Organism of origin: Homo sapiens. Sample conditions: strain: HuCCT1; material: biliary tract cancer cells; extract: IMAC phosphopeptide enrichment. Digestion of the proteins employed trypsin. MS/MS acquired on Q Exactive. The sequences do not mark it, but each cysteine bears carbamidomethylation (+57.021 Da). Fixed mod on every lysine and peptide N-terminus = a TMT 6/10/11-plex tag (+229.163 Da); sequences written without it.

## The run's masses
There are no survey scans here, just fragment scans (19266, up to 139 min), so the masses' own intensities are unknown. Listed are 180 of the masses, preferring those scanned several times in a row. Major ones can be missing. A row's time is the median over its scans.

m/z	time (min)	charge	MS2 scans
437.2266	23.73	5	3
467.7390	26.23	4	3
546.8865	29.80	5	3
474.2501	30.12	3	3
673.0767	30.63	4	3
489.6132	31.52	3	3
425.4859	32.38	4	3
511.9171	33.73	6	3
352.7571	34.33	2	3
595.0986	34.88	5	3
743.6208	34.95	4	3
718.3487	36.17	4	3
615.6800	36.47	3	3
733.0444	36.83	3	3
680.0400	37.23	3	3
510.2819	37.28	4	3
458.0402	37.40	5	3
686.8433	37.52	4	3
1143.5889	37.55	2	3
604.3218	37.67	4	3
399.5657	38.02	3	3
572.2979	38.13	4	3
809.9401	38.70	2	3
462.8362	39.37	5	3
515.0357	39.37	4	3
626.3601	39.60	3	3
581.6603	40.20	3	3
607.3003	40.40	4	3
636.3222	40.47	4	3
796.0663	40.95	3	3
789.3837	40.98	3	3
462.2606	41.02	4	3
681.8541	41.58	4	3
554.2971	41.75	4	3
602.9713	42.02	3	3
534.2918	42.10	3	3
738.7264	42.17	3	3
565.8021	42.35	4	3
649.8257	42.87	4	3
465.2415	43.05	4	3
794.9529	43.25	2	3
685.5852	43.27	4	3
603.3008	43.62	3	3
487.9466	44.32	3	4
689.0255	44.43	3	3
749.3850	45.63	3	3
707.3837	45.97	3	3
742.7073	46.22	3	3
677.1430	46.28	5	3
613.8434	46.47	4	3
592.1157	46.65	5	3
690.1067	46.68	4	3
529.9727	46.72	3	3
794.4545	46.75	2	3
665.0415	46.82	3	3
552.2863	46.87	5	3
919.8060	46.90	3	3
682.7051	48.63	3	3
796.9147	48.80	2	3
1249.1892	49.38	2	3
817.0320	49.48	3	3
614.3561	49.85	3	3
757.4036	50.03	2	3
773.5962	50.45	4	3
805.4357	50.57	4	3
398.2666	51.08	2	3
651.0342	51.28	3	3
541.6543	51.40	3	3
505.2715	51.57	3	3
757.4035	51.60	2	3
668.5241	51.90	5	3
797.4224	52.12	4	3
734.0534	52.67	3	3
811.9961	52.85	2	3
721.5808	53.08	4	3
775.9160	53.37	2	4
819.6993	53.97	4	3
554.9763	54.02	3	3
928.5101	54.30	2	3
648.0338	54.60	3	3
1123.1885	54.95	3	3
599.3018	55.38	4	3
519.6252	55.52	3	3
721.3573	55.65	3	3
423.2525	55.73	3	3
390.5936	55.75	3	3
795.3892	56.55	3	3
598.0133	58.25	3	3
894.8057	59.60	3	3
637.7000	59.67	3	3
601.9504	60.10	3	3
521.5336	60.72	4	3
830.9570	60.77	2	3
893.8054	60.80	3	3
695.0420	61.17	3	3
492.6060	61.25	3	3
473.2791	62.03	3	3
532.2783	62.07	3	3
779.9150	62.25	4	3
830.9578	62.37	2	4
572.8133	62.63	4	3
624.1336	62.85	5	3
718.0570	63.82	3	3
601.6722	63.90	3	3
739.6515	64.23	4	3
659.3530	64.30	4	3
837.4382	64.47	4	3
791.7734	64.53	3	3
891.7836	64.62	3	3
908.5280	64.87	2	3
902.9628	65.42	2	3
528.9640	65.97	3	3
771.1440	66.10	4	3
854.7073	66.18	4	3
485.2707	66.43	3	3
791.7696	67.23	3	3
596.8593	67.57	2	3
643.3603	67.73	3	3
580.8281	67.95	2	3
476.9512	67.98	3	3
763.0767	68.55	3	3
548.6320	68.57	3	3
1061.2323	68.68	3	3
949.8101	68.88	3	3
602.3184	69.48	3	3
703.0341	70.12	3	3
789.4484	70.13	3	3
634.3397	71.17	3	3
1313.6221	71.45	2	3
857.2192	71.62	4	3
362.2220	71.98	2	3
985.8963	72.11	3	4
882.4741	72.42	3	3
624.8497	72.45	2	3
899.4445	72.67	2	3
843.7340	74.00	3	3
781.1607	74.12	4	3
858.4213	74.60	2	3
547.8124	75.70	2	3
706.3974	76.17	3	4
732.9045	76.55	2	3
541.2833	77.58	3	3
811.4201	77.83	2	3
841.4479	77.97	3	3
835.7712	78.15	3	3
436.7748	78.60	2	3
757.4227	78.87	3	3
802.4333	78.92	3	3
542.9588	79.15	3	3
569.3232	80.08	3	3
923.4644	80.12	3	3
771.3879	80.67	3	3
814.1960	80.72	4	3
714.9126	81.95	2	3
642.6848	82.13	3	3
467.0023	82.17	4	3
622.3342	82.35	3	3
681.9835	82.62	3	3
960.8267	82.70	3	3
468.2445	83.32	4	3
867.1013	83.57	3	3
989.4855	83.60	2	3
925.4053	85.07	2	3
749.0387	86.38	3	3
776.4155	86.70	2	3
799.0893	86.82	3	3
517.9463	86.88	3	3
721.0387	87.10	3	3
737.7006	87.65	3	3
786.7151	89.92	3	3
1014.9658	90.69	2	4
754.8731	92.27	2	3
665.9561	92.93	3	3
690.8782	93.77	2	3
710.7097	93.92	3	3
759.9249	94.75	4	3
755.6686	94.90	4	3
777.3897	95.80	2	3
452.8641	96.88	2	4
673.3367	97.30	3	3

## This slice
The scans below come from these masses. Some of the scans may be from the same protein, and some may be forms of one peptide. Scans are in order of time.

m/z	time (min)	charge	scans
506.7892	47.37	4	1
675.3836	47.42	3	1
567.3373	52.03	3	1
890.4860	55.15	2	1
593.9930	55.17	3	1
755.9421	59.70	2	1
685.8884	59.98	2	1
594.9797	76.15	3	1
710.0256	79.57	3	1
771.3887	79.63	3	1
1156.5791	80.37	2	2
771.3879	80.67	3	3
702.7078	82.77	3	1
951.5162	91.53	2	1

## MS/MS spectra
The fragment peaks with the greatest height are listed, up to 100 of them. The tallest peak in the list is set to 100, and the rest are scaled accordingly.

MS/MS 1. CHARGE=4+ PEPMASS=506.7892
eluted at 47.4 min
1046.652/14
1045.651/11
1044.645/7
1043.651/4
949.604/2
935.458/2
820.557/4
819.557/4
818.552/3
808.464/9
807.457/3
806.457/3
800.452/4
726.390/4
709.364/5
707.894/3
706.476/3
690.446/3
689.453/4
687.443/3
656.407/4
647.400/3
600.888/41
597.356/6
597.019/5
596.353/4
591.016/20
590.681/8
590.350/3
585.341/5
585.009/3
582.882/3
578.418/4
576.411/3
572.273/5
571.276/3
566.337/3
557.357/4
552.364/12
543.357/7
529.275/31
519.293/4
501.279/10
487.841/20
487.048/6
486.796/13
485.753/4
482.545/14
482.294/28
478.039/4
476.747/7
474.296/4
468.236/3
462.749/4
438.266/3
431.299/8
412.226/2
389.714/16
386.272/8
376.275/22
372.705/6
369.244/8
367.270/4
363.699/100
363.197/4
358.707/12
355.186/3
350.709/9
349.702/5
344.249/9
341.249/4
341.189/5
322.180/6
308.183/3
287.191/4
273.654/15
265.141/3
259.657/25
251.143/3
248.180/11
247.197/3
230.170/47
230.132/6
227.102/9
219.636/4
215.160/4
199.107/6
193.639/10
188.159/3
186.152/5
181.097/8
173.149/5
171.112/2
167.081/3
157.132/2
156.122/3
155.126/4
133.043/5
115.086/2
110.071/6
Annotation:
  376.275 y1 +K
  367.270 y2++ +K
  431.299 y3++ +Q
  487.841 y4++ +I
  552.364 y5++ +E
  600.888 y6++ +P
  386.272 b1 +R
  193.639 b1++
  273.654 b2++ +C
  322.180 b3++ +P
  543.357 y5-H2O++
  529.275 b2-NH3
  265.141 b2-NH3++
  726.390 b4-H3PO4
  363.699 b4-H3PO4++
  412.226 b5-H3PO4++
  476.747 b6-H3PO4++
  482.294 precursor-H3PO4++++
  133.043 immonium C(cam)
  230.170 cleaved tag
  482.545 precursor-H3PO4++++ M+1
Top candidate: RCPT[+79.9663]PEIQKK [secure]

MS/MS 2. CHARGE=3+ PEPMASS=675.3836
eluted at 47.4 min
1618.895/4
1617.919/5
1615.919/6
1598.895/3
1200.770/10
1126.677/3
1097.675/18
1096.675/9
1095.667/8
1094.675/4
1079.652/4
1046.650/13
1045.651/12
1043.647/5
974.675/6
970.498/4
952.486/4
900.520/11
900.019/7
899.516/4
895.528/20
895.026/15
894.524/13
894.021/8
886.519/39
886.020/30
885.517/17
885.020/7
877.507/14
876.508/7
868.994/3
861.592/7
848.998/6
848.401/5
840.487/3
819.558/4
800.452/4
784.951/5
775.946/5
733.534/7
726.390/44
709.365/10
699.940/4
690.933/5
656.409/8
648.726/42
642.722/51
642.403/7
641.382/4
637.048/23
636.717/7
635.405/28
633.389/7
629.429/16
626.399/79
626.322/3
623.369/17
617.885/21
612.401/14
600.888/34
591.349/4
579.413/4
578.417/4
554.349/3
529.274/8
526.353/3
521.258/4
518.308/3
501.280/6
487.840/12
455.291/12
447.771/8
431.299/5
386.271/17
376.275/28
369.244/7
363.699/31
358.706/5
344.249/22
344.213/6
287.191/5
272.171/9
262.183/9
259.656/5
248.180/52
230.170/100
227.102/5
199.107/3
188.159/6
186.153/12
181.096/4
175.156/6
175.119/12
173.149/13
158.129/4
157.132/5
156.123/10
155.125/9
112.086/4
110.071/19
The same neutral mass as scan 1, at another charge and at about the same time. Shared peaks include that scan's b1, y1, y3++, y4++ and y6++.
Annotation:
  376.275 y1 +K
  733.534 y2 +K
  861.592 y3 +Q
  431.299 y3++
  974.675 y4 +I
  487.840 y4++
  1200.770 y6 +PE
  600.888 y6++
  386.271 b1 +R
  642.403 y7-H3PO4++
  690.933 y8-H3PO4++
  529.274 b2-NH3
  626.322 b3-NH3
  726.390 b4-H3PO4
  363.699 b4-H3PO4++
  952.486 b6-H3PO4
  775.946 b9-H3PO4++
  518.308 a2
  642.722 precursor-H3PO4+++
  112.086 immonium R-NH3
  230.170 cleaved tag
Top candidate: RCPT[+79.9663]PEIQKK [secure]

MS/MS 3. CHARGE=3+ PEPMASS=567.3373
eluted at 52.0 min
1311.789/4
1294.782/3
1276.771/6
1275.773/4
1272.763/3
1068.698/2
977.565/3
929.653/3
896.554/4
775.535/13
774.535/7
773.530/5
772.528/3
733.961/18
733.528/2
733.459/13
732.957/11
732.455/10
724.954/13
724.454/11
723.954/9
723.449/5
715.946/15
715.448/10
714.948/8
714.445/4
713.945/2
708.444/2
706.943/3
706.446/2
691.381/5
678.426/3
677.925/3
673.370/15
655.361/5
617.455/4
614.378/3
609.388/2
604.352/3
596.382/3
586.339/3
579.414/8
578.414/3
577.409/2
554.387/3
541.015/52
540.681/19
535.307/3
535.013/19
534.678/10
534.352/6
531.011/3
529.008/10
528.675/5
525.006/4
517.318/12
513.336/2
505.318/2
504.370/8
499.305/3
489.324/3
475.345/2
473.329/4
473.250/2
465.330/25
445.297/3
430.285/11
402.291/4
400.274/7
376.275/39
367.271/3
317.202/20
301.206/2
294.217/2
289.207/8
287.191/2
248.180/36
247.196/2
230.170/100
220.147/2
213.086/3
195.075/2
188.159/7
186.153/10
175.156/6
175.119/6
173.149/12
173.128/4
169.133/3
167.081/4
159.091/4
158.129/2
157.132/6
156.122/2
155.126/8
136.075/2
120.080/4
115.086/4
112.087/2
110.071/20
Annotation:
  376.275 y1 +K
  733.528 y2 +K
  367.271 y2++
  929.653 y4 +PV
  465.330 y4++
  317.202 b1 +S
  430.285 b2 +L
  517.318 b3 +S
  604.352 b4 +S
  499.305 b3-H2O
  586.339 b4-H2O
  673.370 b5-H3PO4
  289.207 a1
  402.291 a2
  489.324 a3
  534.678 precursor-H3PO4+++
  554.387 internal PVK
  230.170 cleaved tag
  535.013 precursor-H3PO4+++ M+1
Top candidate: SLSSS[+79.9663]PVKK [secure]

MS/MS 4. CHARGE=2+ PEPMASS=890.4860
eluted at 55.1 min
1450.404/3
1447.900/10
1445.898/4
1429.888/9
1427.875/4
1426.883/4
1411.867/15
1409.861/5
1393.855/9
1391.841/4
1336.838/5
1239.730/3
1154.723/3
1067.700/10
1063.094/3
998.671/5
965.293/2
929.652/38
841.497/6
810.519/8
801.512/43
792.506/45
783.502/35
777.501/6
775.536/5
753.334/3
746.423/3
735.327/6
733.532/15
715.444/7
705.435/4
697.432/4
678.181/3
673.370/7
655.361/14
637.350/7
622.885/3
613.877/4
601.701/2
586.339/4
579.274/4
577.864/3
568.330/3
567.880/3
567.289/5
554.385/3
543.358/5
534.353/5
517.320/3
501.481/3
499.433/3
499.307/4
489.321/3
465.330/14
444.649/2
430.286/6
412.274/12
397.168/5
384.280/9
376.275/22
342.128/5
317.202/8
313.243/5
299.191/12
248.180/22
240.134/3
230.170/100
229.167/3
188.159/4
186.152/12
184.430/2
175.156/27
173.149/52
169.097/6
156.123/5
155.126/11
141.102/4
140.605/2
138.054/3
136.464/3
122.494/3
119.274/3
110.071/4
Relative to scan 3, this peptide measures about 79.97 Da heavier. The peaks in common include scan 3's y1, y2, y4 and y4++. Moved by the same mass: that scan's b1 to 397.168.
Annotation:
  376.275 y1 +K
  733.532 y2 +K
  929.652 y4 +PV
  465.330 y4++
  397.168 b1 +S[+79.9663]
  998.671 y5-H3PO4
  543.358 y6-H3PO4++
  412.274 b2-H3PO4
  499.307 b3-H3PO4
  579.274 b3-H2O
  586.339 b4-H3PO4
  753.334 b5-H3PO4
  841.497 precursor-H3PO4++
  230.170 cleaved tag
Top candidate: S[+79.9663]LSSS[+79.9663]PVKK [uncertain] / SLS[+79.9663]SS[+79.9663]PVKK [outside chance] / SLSS[+79.9663]S[+79.9663]PVKK [outside chance]
Same sequence; the site is what is uncertain.

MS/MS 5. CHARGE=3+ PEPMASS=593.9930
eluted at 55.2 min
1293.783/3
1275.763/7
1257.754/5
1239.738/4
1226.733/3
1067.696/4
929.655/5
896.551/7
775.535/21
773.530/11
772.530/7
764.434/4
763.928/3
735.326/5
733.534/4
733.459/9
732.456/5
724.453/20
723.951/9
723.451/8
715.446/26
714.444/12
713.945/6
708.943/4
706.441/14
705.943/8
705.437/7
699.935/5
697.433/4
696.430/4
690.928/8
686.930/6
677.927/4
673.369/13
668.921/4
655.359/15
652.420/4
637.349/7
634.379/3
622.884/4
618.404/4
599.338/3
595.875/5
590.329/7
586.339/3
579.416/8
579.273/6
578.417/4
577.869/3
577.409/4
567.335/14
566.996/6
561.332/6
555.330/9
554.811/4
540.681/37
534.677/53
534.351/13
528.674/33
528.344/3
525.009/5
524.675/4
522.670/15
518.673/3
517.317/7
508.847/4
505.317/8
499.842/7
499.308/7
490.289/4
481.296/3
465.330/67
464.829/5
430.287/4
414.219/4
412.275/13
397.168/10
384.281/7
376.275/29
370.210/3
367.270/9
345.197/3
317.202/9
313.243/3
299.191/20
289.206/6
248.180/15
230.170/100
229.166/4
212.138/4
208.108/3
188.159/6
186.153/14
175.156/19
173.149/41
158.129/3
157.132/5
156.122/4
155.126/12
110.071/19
Compared with scan 3, the neutral mass is about 79.97 Da heavier. The peaks in common include scan 3's b1, b2, b3, y1, y2, y2++, y4 and y4++.
Annotation:
  376.275 y1 +K
  733.534 y2 +K
  367.270 y2++
  929.655 y4 +PV
  465.330 y4++
  317.202 b1 +S
  430.287 b2 +L
  517.317 b3 +S
  499.842 y5-H3PO4++
  412.275 b2-H2O
  499.308 b3-H2O
  586.339 b4-H3PO4
  289.206 a1
  561.332 precursor-H3PO4+++
  230.170 cleaved tag
Top candidate: SLSS[+79.9663]S[+79.9663]PVKK [favoured] / SLS[+79.9663]SS[+79.9663]PVKK [outside chance] / S[+79.9663]LSSS[+79.9663]PVKK [outside chance]
Same sequence; the site is what is uncertain.

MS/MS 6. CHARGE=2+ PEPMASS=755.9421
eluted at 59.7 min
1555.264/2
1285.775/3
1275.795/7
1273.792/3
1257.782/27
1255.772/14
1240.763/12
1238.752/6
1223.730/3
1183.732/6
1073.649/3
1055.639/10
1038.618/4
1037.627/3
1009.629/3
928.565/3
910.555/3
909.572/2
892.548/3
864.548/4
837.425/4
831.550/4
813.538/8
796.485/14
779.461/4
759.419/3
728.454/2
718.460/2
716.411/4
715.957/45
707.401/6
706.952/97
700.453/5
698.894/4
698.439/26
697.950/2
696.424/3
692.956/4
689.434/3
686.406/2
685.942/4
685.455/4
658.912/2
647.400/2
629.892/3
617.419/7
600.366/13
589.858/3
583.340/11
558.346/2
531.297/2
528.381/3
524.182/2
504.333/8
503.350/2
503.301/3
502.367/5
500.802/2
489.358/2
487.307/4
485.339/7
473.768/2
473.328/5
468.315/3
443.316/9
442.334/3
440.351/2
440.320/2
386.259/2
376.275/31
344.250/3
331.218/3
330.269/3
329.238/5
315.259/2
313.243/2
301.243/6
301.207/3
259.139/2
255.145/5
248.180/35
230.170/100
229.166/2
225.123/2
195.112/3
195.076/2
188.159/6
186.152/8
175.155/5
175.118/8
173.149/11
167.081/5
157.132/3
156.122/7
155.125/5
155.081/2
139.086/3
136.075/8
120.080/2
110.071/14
Annotation:
  376.275 y1 +K
  504.333 y2 +Q
  617.419 y3 +I
  329.238 b1 +V
  485.339 b2 +R
  600.366 b3 +D
  487.307 y2-NH3
  700.453 y4-H3PO4
  813.538 y5-H3PO4
  928.565 y6-H3PO4
  468.315 b2-NH3
  583.340 b3-NH3
  696.424 b4-NH3
  796.485 b5-H3PO4
  909.572 b6-H3PO4
  1037.627 b7-H3PO4
  301.243 a1
  706.952 precursor-H3PO4++
  230.170 cleaved tag
Top candidate: VRDLT[+79.9663]IQK [secure]

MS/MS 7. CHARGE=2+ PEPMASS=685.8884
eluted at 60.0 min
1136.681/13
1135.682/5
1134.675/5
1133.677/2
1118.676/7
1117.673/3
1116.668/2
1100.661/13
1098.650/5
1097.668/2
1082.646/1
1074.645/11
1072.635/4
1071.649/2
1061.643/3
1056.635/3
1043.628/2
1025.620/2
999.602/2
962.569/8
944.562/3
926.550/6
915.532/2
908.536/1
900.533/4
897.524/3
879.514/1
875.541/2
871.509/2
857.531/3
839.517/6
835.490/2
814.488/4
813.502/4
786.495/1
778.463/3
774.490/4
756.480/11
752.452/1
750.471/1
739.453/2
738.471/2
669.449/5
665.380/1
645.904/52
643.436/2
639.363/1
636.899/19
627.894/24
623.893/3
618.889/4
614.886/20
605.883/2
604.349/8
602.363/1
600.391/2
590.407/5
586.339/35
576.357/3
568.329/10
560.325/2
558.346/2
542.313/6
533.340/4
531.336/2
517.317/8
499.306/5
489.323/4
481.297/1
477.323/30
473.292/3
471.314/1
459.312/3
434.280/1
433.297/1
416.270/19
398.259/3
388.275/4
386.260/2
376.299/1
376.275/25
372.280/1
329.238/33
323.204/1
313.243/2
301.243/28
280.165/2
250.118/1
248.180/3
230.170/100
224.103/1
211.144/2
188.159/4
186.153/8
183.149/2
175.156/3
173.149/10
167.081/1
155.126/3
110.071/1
Annotation:
  376.275 y1 +K
  477.323 y2 +T
  590.407 y3 +L
  329.238 b1 +V
  416.270 b2 +S
  517.317 b3 +T
  459.312 y2-H2O
  669.449 y4-H2O
  756.480 y5-H3PO4
  857.531 y6-H3PO4
  944.562 y7-H3PO4
  398.259 b2-H2O
  499.306 b3-H2O
  586.339 b4-H3PO4
  897.524 b7-H3PO4
  301.243 a1
  388.275 a2
  489.323 a3
  636.899 precursor-H3PO4++
  230.170 cleaved tag
Top candidate: VSTS[+79.9663]PLTK [favoured] / VSTSPLT[+79.9663]K [outside chance] / VST[+79.9663]SPLTK [outside chance]
Same sequence; the site is what is uncertain.

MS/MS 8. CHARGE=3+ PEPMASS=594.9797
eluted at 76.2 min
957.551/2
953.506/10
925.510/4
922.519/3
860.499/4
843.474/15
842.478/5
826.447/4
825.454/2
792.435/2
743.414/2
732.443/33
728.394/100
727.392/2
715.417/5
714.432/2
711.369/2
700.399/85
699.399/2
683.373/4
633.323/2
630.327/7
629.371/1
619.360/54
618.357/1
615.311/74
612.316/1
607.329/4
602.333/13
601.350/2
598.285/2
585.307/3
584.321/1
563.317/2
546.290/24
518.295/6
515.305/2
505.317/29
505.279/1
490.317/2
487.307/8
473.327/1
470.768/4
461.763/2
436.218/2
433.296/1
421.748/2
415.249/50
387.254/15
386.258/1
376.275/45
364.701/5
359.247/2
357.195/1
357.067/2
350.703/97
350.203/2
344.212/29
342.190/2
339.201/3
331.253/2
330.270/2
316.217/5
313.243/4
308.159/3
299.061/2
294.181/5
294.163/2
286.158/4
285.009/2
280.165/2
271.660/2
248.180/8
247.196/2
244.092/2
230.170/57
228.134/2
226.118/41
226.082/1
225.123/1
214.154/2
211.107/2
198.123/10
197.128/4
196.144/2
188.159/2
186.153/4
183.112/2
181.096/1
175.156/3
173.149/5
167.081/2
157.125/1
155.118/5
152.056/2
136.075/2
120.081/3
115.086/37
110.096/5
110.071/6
Annotation:
  376.275 y1 +K
  505.317 y2 +E
  619.360 y3 +N
  732.443 y4 +L
  860.499 y5 +Q
  957.551 y6 +P
  344.212 b1 +N
  415.249 b2 +A
  546.290 b3 +M
  359.247 y1-NH3
  487.307 y2-H2O
  601.350 y3-H2O
  602.333 y3-NH3
  714.432 y4-H2O
  715.417 y4-NH3
  843.474 y5-NH3
  421.748 y5-H2O++
  470.768 y6-NH3++
  615.311 b4-H3PO4
  728.394 b5-H3PO4
  825.454 b6-H3PO4
  953.506 b7-H3PO4
  316.217 a1
  387.254 a2
  518.295 a3
  198.123 internal PQ-CO
  226.082 internal NE-H2O
  226.118 internal PQ
  228.134 internal LN
  244.092 internal NE
  339.201 internal LPQ
  230.170 cleaved tag
Top candidate: NAMS[+79.9663]LPQLNEK [secure]

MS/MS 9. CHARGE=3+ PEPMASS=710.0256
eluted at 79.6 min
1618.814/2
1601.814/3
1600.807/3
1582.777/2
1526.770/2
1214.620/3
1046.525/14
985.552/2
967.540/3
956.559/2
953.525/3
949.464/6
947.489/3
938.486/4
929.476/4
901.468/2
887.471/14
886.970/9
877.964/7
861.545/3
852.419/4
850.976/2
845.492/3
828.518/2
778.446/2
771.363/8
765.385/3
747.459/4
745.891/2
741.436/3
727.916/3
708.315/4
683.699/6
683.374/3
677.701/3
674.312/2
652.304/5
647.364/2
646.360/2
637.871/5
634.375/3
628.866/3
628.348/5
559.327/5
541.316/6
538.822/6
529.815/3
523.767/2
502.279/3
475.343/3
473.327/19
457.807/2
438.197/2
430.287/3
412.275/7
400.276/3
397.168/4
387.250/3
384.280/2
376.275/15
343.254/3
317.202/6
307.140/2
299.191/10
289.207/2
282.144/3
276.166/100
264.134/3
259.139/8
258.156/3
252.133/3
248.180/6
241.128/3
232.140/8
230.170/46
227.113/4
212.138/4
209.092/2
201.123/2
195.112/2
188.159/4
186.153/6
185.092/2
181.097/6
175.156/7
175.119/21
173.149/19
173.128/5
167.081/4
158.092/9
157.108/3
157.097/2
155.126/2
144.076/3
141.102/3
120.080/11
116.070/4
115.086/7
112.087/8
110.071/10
Annotation:
  175.119 y1 +R
  276.166 y2 +T
  652.304 y6
  765.385 y7 +L
  852.419 y8 +S
  949.464 y9 +P
  1046.525 y10 +P
  523.767 y10++
  317.202 b1 +S
  430.287 b2 +L
  559.327 b3 +E
  646.360 b4 +S
  157.108 y1-H2O
  158.092 y1-NH3
  258.156 y2-H2O
  259.139 y2-NH3
  1600.807 y15-H3PO4
  412.275 b2-H2O
  541.316 b3-H2O
  628.348 b4-H2O
  741.436 b5-H2O
  877.964 b15-H3PO4++
  289.207 a1
  264.134 internal PPS-H2O
  282.144 internal PPS
  112.087 immonium R-NH3
  120.080 immonium F
  230.170 cleaved tag
  1601.814 y15-H3PO4 M+1
Top candidate: SLESLS[+79.9663]RPPSLGFGDTR [favoured] / SLES[+79.9663]LSRPPSLGFGDTR [outside chance]
Same sequence; the site is what is uncertain.

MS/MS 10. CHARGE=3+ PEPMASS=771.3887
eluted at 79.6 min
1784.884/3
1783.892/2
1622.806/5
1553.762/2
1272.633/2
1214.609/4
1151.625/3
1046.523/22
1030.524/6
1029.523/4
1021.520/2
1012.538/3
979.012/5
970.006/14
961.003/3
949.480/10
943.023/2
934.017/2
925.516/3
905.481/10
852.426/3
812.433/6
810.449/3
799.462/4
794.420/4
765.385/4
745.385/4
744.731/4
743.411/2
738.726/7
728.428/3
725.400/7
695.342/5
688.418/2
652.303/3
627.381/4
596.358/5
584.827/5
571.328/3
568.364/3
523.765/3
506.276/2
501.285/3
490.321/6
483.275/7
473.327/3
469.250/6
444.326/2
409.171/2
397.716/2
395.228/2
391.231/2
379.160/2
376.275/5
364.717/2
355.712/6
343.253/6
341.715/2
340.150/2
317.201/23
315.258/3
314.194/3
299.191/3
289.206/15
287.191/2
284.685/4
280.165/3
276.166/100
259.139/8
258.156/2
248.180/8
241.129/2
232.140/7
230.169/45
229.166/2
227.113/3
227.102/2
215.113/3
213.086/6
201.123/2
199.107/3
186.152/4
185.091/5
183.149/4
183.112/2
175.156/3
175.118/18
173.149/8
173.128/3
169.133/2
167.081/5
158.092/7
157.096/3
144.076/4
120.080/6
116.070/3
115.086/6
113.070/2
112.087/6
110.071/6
Annotation:
  175.118 y1 +R
  276.166 y2 +T
  652.303 y6
  765.385 y7 +L
  852.426 y8 +S
  1046.523 y10 +PP
  523.765 y10++
  317.201 b1 +S
  501.285 b3 +PS
  743.411 b5 +LE
  158.092 y1-NH3
  258.156 y2-H2O
  259.139 y2-NH3
  1272.633 y12-NH3
  483.275 b3-H2O
  596.358 b4-H2O
  725.400 b5-H2O
  812.433 b6-H3PO4
  925.516 b7-H3PO4
  584.827 b9-H3PO4++
  810.449 b14-H3PO4++
  970.006 b17-H3PO4++
  289.206 a1
  738.726 precursor-H3PO4+++
  157.096 internal PS-CO
  167.081 internal PS-H2O
  173.128 internal SL-CO
  183.112 internal SL-H2O
  185.091 internal PS
  201.123 internal SL
  395.228 internal PPSL
  112.087 immonium R-NH3
  120.080 immonium F
  230.169 cleaved tag
Top candidate: SPSLES[+79.9663]LSRPPSLGFGDTR [favoured] / SPS[+79.9663]LESLSRPPSLGFGDTR [outside chance]
Same sequence; the site is what is uncertain.

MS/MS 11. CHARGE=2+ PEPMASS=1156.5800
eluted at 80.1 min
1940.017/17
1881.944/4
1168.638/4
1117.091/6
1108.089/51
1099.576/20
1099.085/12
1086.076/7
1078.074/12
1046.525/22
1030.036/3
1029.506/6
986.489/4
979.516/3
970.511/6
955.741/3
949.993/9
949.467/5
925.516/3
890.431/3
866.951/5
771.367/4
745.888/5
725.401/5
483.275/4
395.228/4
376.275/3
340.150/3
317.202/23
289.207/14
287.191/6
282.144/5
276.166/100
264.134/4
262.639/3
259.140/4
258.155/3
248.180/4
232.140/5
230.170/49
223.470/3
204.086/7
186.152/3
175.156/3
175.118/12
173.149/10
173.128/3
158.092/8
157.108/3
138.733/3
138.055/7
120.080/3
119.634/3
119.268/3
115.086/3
Annotation:
  175.118 y1 +R
  276.166 y2 +T
  949.467 y9
  1046.525 y10 +P
  317.202 b1 +S
  157.108 y1-H2O
  158.092 y1-NH3
  258.155 y2-H2O
  259.140 y2-NH3
  1029.506 y10-NH3
  483.275 b3-H3PO4
  725.401 b5-H3PO4
  925.516 b7-H3PO4
  289.207 a1
  264.134 internal PPS-H2O
  282.144 internal PPS
  395.228 internal PPSL
  120.080 immonium F
  230.170 cleaved tag
Top candidate: SPS[+79.9663]LESLSRPPSLGFGDTR [favoured] / S[+79.9663]PSLESLSRPPSLGFGDTR [outside chance] / SPSLES[+79.9663]LSRPPSLGFGDTR [outside chance]
Same sequence; the site is what is uncertain.

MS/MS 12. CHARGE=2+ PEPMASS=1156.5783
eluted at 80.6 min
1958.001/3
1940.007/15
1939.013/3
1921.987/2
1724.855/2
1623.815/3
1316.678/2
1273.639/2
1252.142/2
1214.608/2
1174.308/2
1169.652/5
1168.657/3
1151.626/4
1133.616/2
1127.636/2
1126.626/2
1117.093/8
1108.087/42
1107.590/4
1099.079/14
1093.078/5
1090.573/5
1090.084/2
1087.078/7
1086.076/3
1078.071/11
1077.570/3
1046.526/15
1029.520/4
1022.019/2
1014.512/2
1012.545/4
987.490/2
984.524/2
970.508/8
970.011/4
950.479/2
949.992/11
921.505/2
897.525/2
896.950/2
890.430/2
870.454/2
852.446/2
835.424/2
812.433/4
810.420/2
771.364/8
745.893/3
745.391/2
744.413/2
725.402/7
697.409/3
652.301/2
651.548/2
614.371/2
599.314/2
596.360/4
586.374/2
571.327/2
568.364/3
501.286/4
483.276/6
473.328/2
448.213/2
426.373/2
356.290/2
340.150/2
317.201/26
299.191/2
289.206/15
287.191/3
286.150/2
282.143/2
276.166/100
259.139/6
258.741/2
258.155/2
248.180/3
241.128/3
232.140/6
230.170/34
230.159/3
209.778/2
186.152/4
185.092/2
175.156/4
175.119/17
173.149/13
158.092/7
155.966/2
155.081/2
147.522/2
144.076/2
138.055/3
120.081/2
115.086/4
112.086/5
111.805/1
Annotation:
  175.119 y1 +R
  276.166 y2 +T
  448.213 y4 +GD
  652.301 y6 +GF
  1046.526 y10
  317.201 b1 +S
  501.286 b3 +PS
  614.371 b4 +L
  158.092 y1-NH3
  258.155 y2-H2O
  259.139 y2-NH3
  483.276 b3-H2O
  596.360 b4-H2O
  725.402 b5-H2O
  812.433 b6-H3PO4
  1012.545 b8-H3PO4
  1168.657 b9-H3PO4
  1939.013 b17-H3PO4
  970.011 b17-H3PO4++
  289.206 a1
  586.374 a4
  1107.590 precursor-H3PO4++
  185.092 internal PS
  282.143 internal PPS
  599.314 internal PPSLGF
  112.086 immonium R-NH3
  120.081 immonium F
  230.170 cleaved tag
  970.508 b17-H3PO4++ M+1
Top candidate: SPSLES[+79.9663]LSRPPSLGFGDTR [uncertain] / SPSLESLS[+79.9663]RPPSLGFGDTR [outside chance] / SPS[+79.9663]LESLSRPPSLGFGDTR [outside chance]
Same sequence; the site is what is uncertain.

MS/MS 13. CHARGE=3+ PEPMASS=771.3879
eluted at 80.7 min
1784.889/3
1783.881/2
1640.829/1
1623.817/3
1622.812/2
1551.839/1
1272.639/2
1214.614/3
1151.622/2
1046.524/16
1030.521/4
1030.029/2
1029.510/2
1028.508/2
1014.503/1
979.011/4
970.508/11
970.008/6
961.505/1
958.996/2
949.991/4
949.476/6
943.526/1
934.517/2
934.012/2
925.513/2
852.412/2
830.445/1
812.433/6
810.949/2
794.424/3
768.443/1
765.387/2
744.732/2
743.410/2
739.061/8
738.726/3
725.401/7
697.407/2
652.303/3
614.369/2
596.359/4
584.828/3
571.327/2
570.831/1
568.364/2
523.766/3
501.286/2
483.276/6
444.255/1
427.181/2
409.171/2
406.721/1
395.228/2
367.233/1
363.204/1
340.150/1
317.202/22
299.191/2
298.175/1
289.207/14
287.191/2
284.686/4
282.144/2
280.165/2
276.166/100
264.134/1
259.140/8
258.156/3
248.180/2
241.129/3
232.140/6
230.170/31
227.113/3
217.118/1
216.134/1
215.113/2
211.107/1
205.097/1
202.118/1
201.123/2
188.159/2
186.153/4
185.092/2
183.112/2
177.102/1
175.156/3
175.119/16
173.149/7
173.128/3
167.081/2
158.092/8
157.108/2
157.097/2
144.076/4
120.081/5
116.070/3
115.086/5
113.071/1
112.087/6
Annotation:
  175.119 y1 +R
  276.166 y2 +T
  652.303 y6
  765.387 y7 +L
  852.412 y8 +S
  949.476 y9 +P
  1046.524 y10 +P
  523.766 y10++
  317.202 b1 +S
  501.286 b3 +PS
  614.369 b4 +L
  743.410 b5 +E
  830.445 b6 +S
  943.526 b7 +L
  157.108 y1-H2O
  158.092 y1-NH3
  258.156 y2-H2O
  259.140 y2-NH3
  1028.508 y10-H2O
  483.276 b3-H2O
  596.359 b4-H2O
  725.401 b5-H2O
  812.433 b6-H2O
  925.513 b7-H2O
  584.828 b9-H3PO4++
  970.008 b17-H3PO4++
  289.207 a1
  738.726 precursor-H3PO4+++
  157.097 internal PS-CO
  167.081 internal PS-H2O
  173.128 internal SL-CO
  177.102 internal GF-CO
  183.112 internal SL-H2O
  185.092 internal PS
  201.123 internal SL
  205.097 internal GF
  264.134 internal PPS-H2O
  280.165 internal PSL-H2O
  282.144 internal PPS
  298.175 internal PSL
  395.228 internal PPSL
  112.087 immonium R-NH3
  120.081 immonium F
  230.170 cleaved tag
  970.508 b17-H3PO4++ M+1
Top candidate: SPSLESLS[+79.9663]RPPSLGFGDTR [favoured] / SPSLES[+79.9663]LSRPPSLGFGDTR [outside chance]
Same sequence; the site is what is uncertain.

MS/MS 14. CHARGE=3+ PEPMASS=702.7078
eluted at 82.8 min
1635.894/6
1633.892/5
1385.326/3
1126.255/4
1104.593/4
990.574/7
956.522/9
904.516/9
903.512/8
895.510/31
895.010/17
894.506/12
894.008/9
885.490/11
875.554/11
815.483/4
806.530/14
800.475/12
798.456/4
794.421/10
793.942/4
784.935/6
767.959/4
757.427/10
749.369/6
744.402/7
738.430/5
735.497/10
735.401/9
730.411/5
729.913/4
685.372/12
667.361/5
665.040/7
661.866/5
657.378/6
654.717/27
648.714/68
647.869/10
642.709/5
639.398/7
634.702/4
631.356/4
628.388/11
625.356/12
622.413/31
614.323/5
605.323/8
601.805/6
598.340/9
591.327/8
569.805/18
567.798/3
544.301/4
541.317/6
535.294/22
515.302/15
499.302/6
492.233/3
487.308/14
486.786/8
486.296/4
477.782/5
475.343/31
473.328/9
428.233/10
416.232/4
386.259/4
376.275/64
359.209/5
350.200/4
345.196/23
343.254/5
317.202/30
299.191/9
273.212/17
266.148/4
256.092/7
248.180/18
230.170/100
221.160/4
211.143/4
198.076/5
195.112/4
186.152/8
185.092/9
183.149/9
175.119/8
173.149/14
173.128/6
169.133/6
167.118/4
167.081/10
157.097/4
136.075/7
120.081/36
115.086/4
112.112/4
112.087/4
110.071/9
Annotation:
  376.275 y1 +K
  475.343 y2 +V
  622.413 y3 +F
  735.497 y4 +L
  806.530 y5 +A
  345.196 b1 +D
  492.233 b2 +M[+15.9949]
  605.323 b3 +L
  749.369 b5 +GS
  875.554 y6-H3PO4
  990.574 y7-H3PO4
  614.323 y8-NH3++
  428.233 b2-CH4SO
  541.317 b3-CH4SO
  598.340 b4-CH4SO
  685.372 b5-CH4SO
  798.456 b6-CH4SO
  601.805 b9-H3PO4++
  317.202 a1
  112.087 immonium R-NH3
  120.081 immonium F
  230.170 cleaved tag
Top candidate: DM[+15.9949]LGSLRDS[+79.9663]ALFVK [probable]

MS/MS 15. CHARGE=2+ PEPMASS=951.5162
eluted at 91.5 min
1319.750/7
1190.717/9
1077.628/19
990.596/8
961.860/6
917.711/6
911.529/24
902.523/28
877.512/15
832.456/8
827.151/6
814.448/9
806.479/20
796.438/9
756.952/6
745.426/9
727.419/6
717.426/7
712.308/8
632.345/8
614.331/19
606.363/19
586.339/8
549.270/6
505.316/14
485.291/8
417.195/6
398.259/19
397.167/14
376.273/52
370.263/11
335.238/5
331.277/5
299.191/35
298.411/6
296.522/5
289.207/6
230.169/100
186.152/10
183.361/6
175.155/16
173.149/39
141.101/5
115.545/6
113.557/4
Annotation:
  376.273 y1 +K
  505.316 y2 +E
  606.363 y3 +T
  806.479 y5 +SL
  877.512 y6 +A
  990.596 y7 +L
  1077.628 y8 +S
  1190.717 y9 +L
  1319.750 y10 +E
  397.167 b1 +S[+79.9663]
  712.308 b4 +VSE
  398.259 b2-H3PO4
  485.291 b3-H3PO4
  614.331 b4-H3PO4
  727.419 b5-H3PO4
  814.448 b6-H3PO4
  902.523 precursor-H3PO4++
  417.195 internal SELS
  230.169 cleaved tag
Top candidate: S[+79.9663]VSELSLASLTEK [secure]

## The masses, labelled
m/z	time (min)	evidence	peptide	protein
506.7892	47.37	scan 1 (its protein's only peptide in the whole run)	RCPT[+79.9663]PEIQKK	USP8 (rests on one peptide)
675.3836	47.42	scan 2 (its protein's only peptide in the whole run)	RCPT[+79.9663]PEIQKK	USP8 (rests on one peptide)
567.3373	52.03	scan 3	SLSSS[+79.9663]PVKK	CDC42EP4
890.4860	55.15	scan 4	S[+79.9663]LSSS[+79.9663]PVKK (site uncertain)	CDC42EP4
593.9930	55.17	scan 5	SLSS[+79.9663]S[+79.9663]PVKK (site uncertain)	CDC42EP4
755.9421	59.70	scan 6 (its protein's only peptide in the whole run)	VRDLT[+79.9663]IQK	DARS1 (rests on one peptide)
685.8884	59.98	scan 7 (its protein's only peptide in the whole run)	VSTS[+79.9663]PLTK (site uncertain)	TMX2 (rests on one peptide)
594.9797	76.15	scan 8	NAMS[+79.9663]LPQLNEK	CDC42EP4
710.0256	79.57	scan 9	SLESLS[+79.9663]RPPSLGFGDTR (site uncertain)	SPECC1
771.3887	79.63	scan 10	SPSLES[+79.9663]LSRPPSLGFGDTR (site uncertain)	SPECC1
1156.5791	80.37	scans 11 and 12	SPS[+79.9663]LESLSRPPSLGFGDTR (site uncertain)	SPECC1
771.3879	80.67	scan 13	SPSLESLS[+79.9663]RPPSLGFGDTR (site uncertain)	SPECC1
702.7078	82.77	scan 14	DM[+15.9949]LGSLRDS[+79.9663]ALFVK	CDC42EP4
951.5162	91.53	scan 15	S[+79.9663]VSELSLASLTEK	SPECC1

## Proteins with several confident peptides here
- Scans 3, 4, 5, 8 and 14: 3 peptides of Cdc42 effector protein 4 (CDC42EP4, Q9H3Q1). These scans cover residues 101-125 and 138-146 of its 356 residues.
- Scans 9, 10, 11, 12, 13 and 15: 3 peptides of Cytospin-B (SPECC1, Q5M775). These scans cover residues 364-376 and 912-930 of its 1068 residues.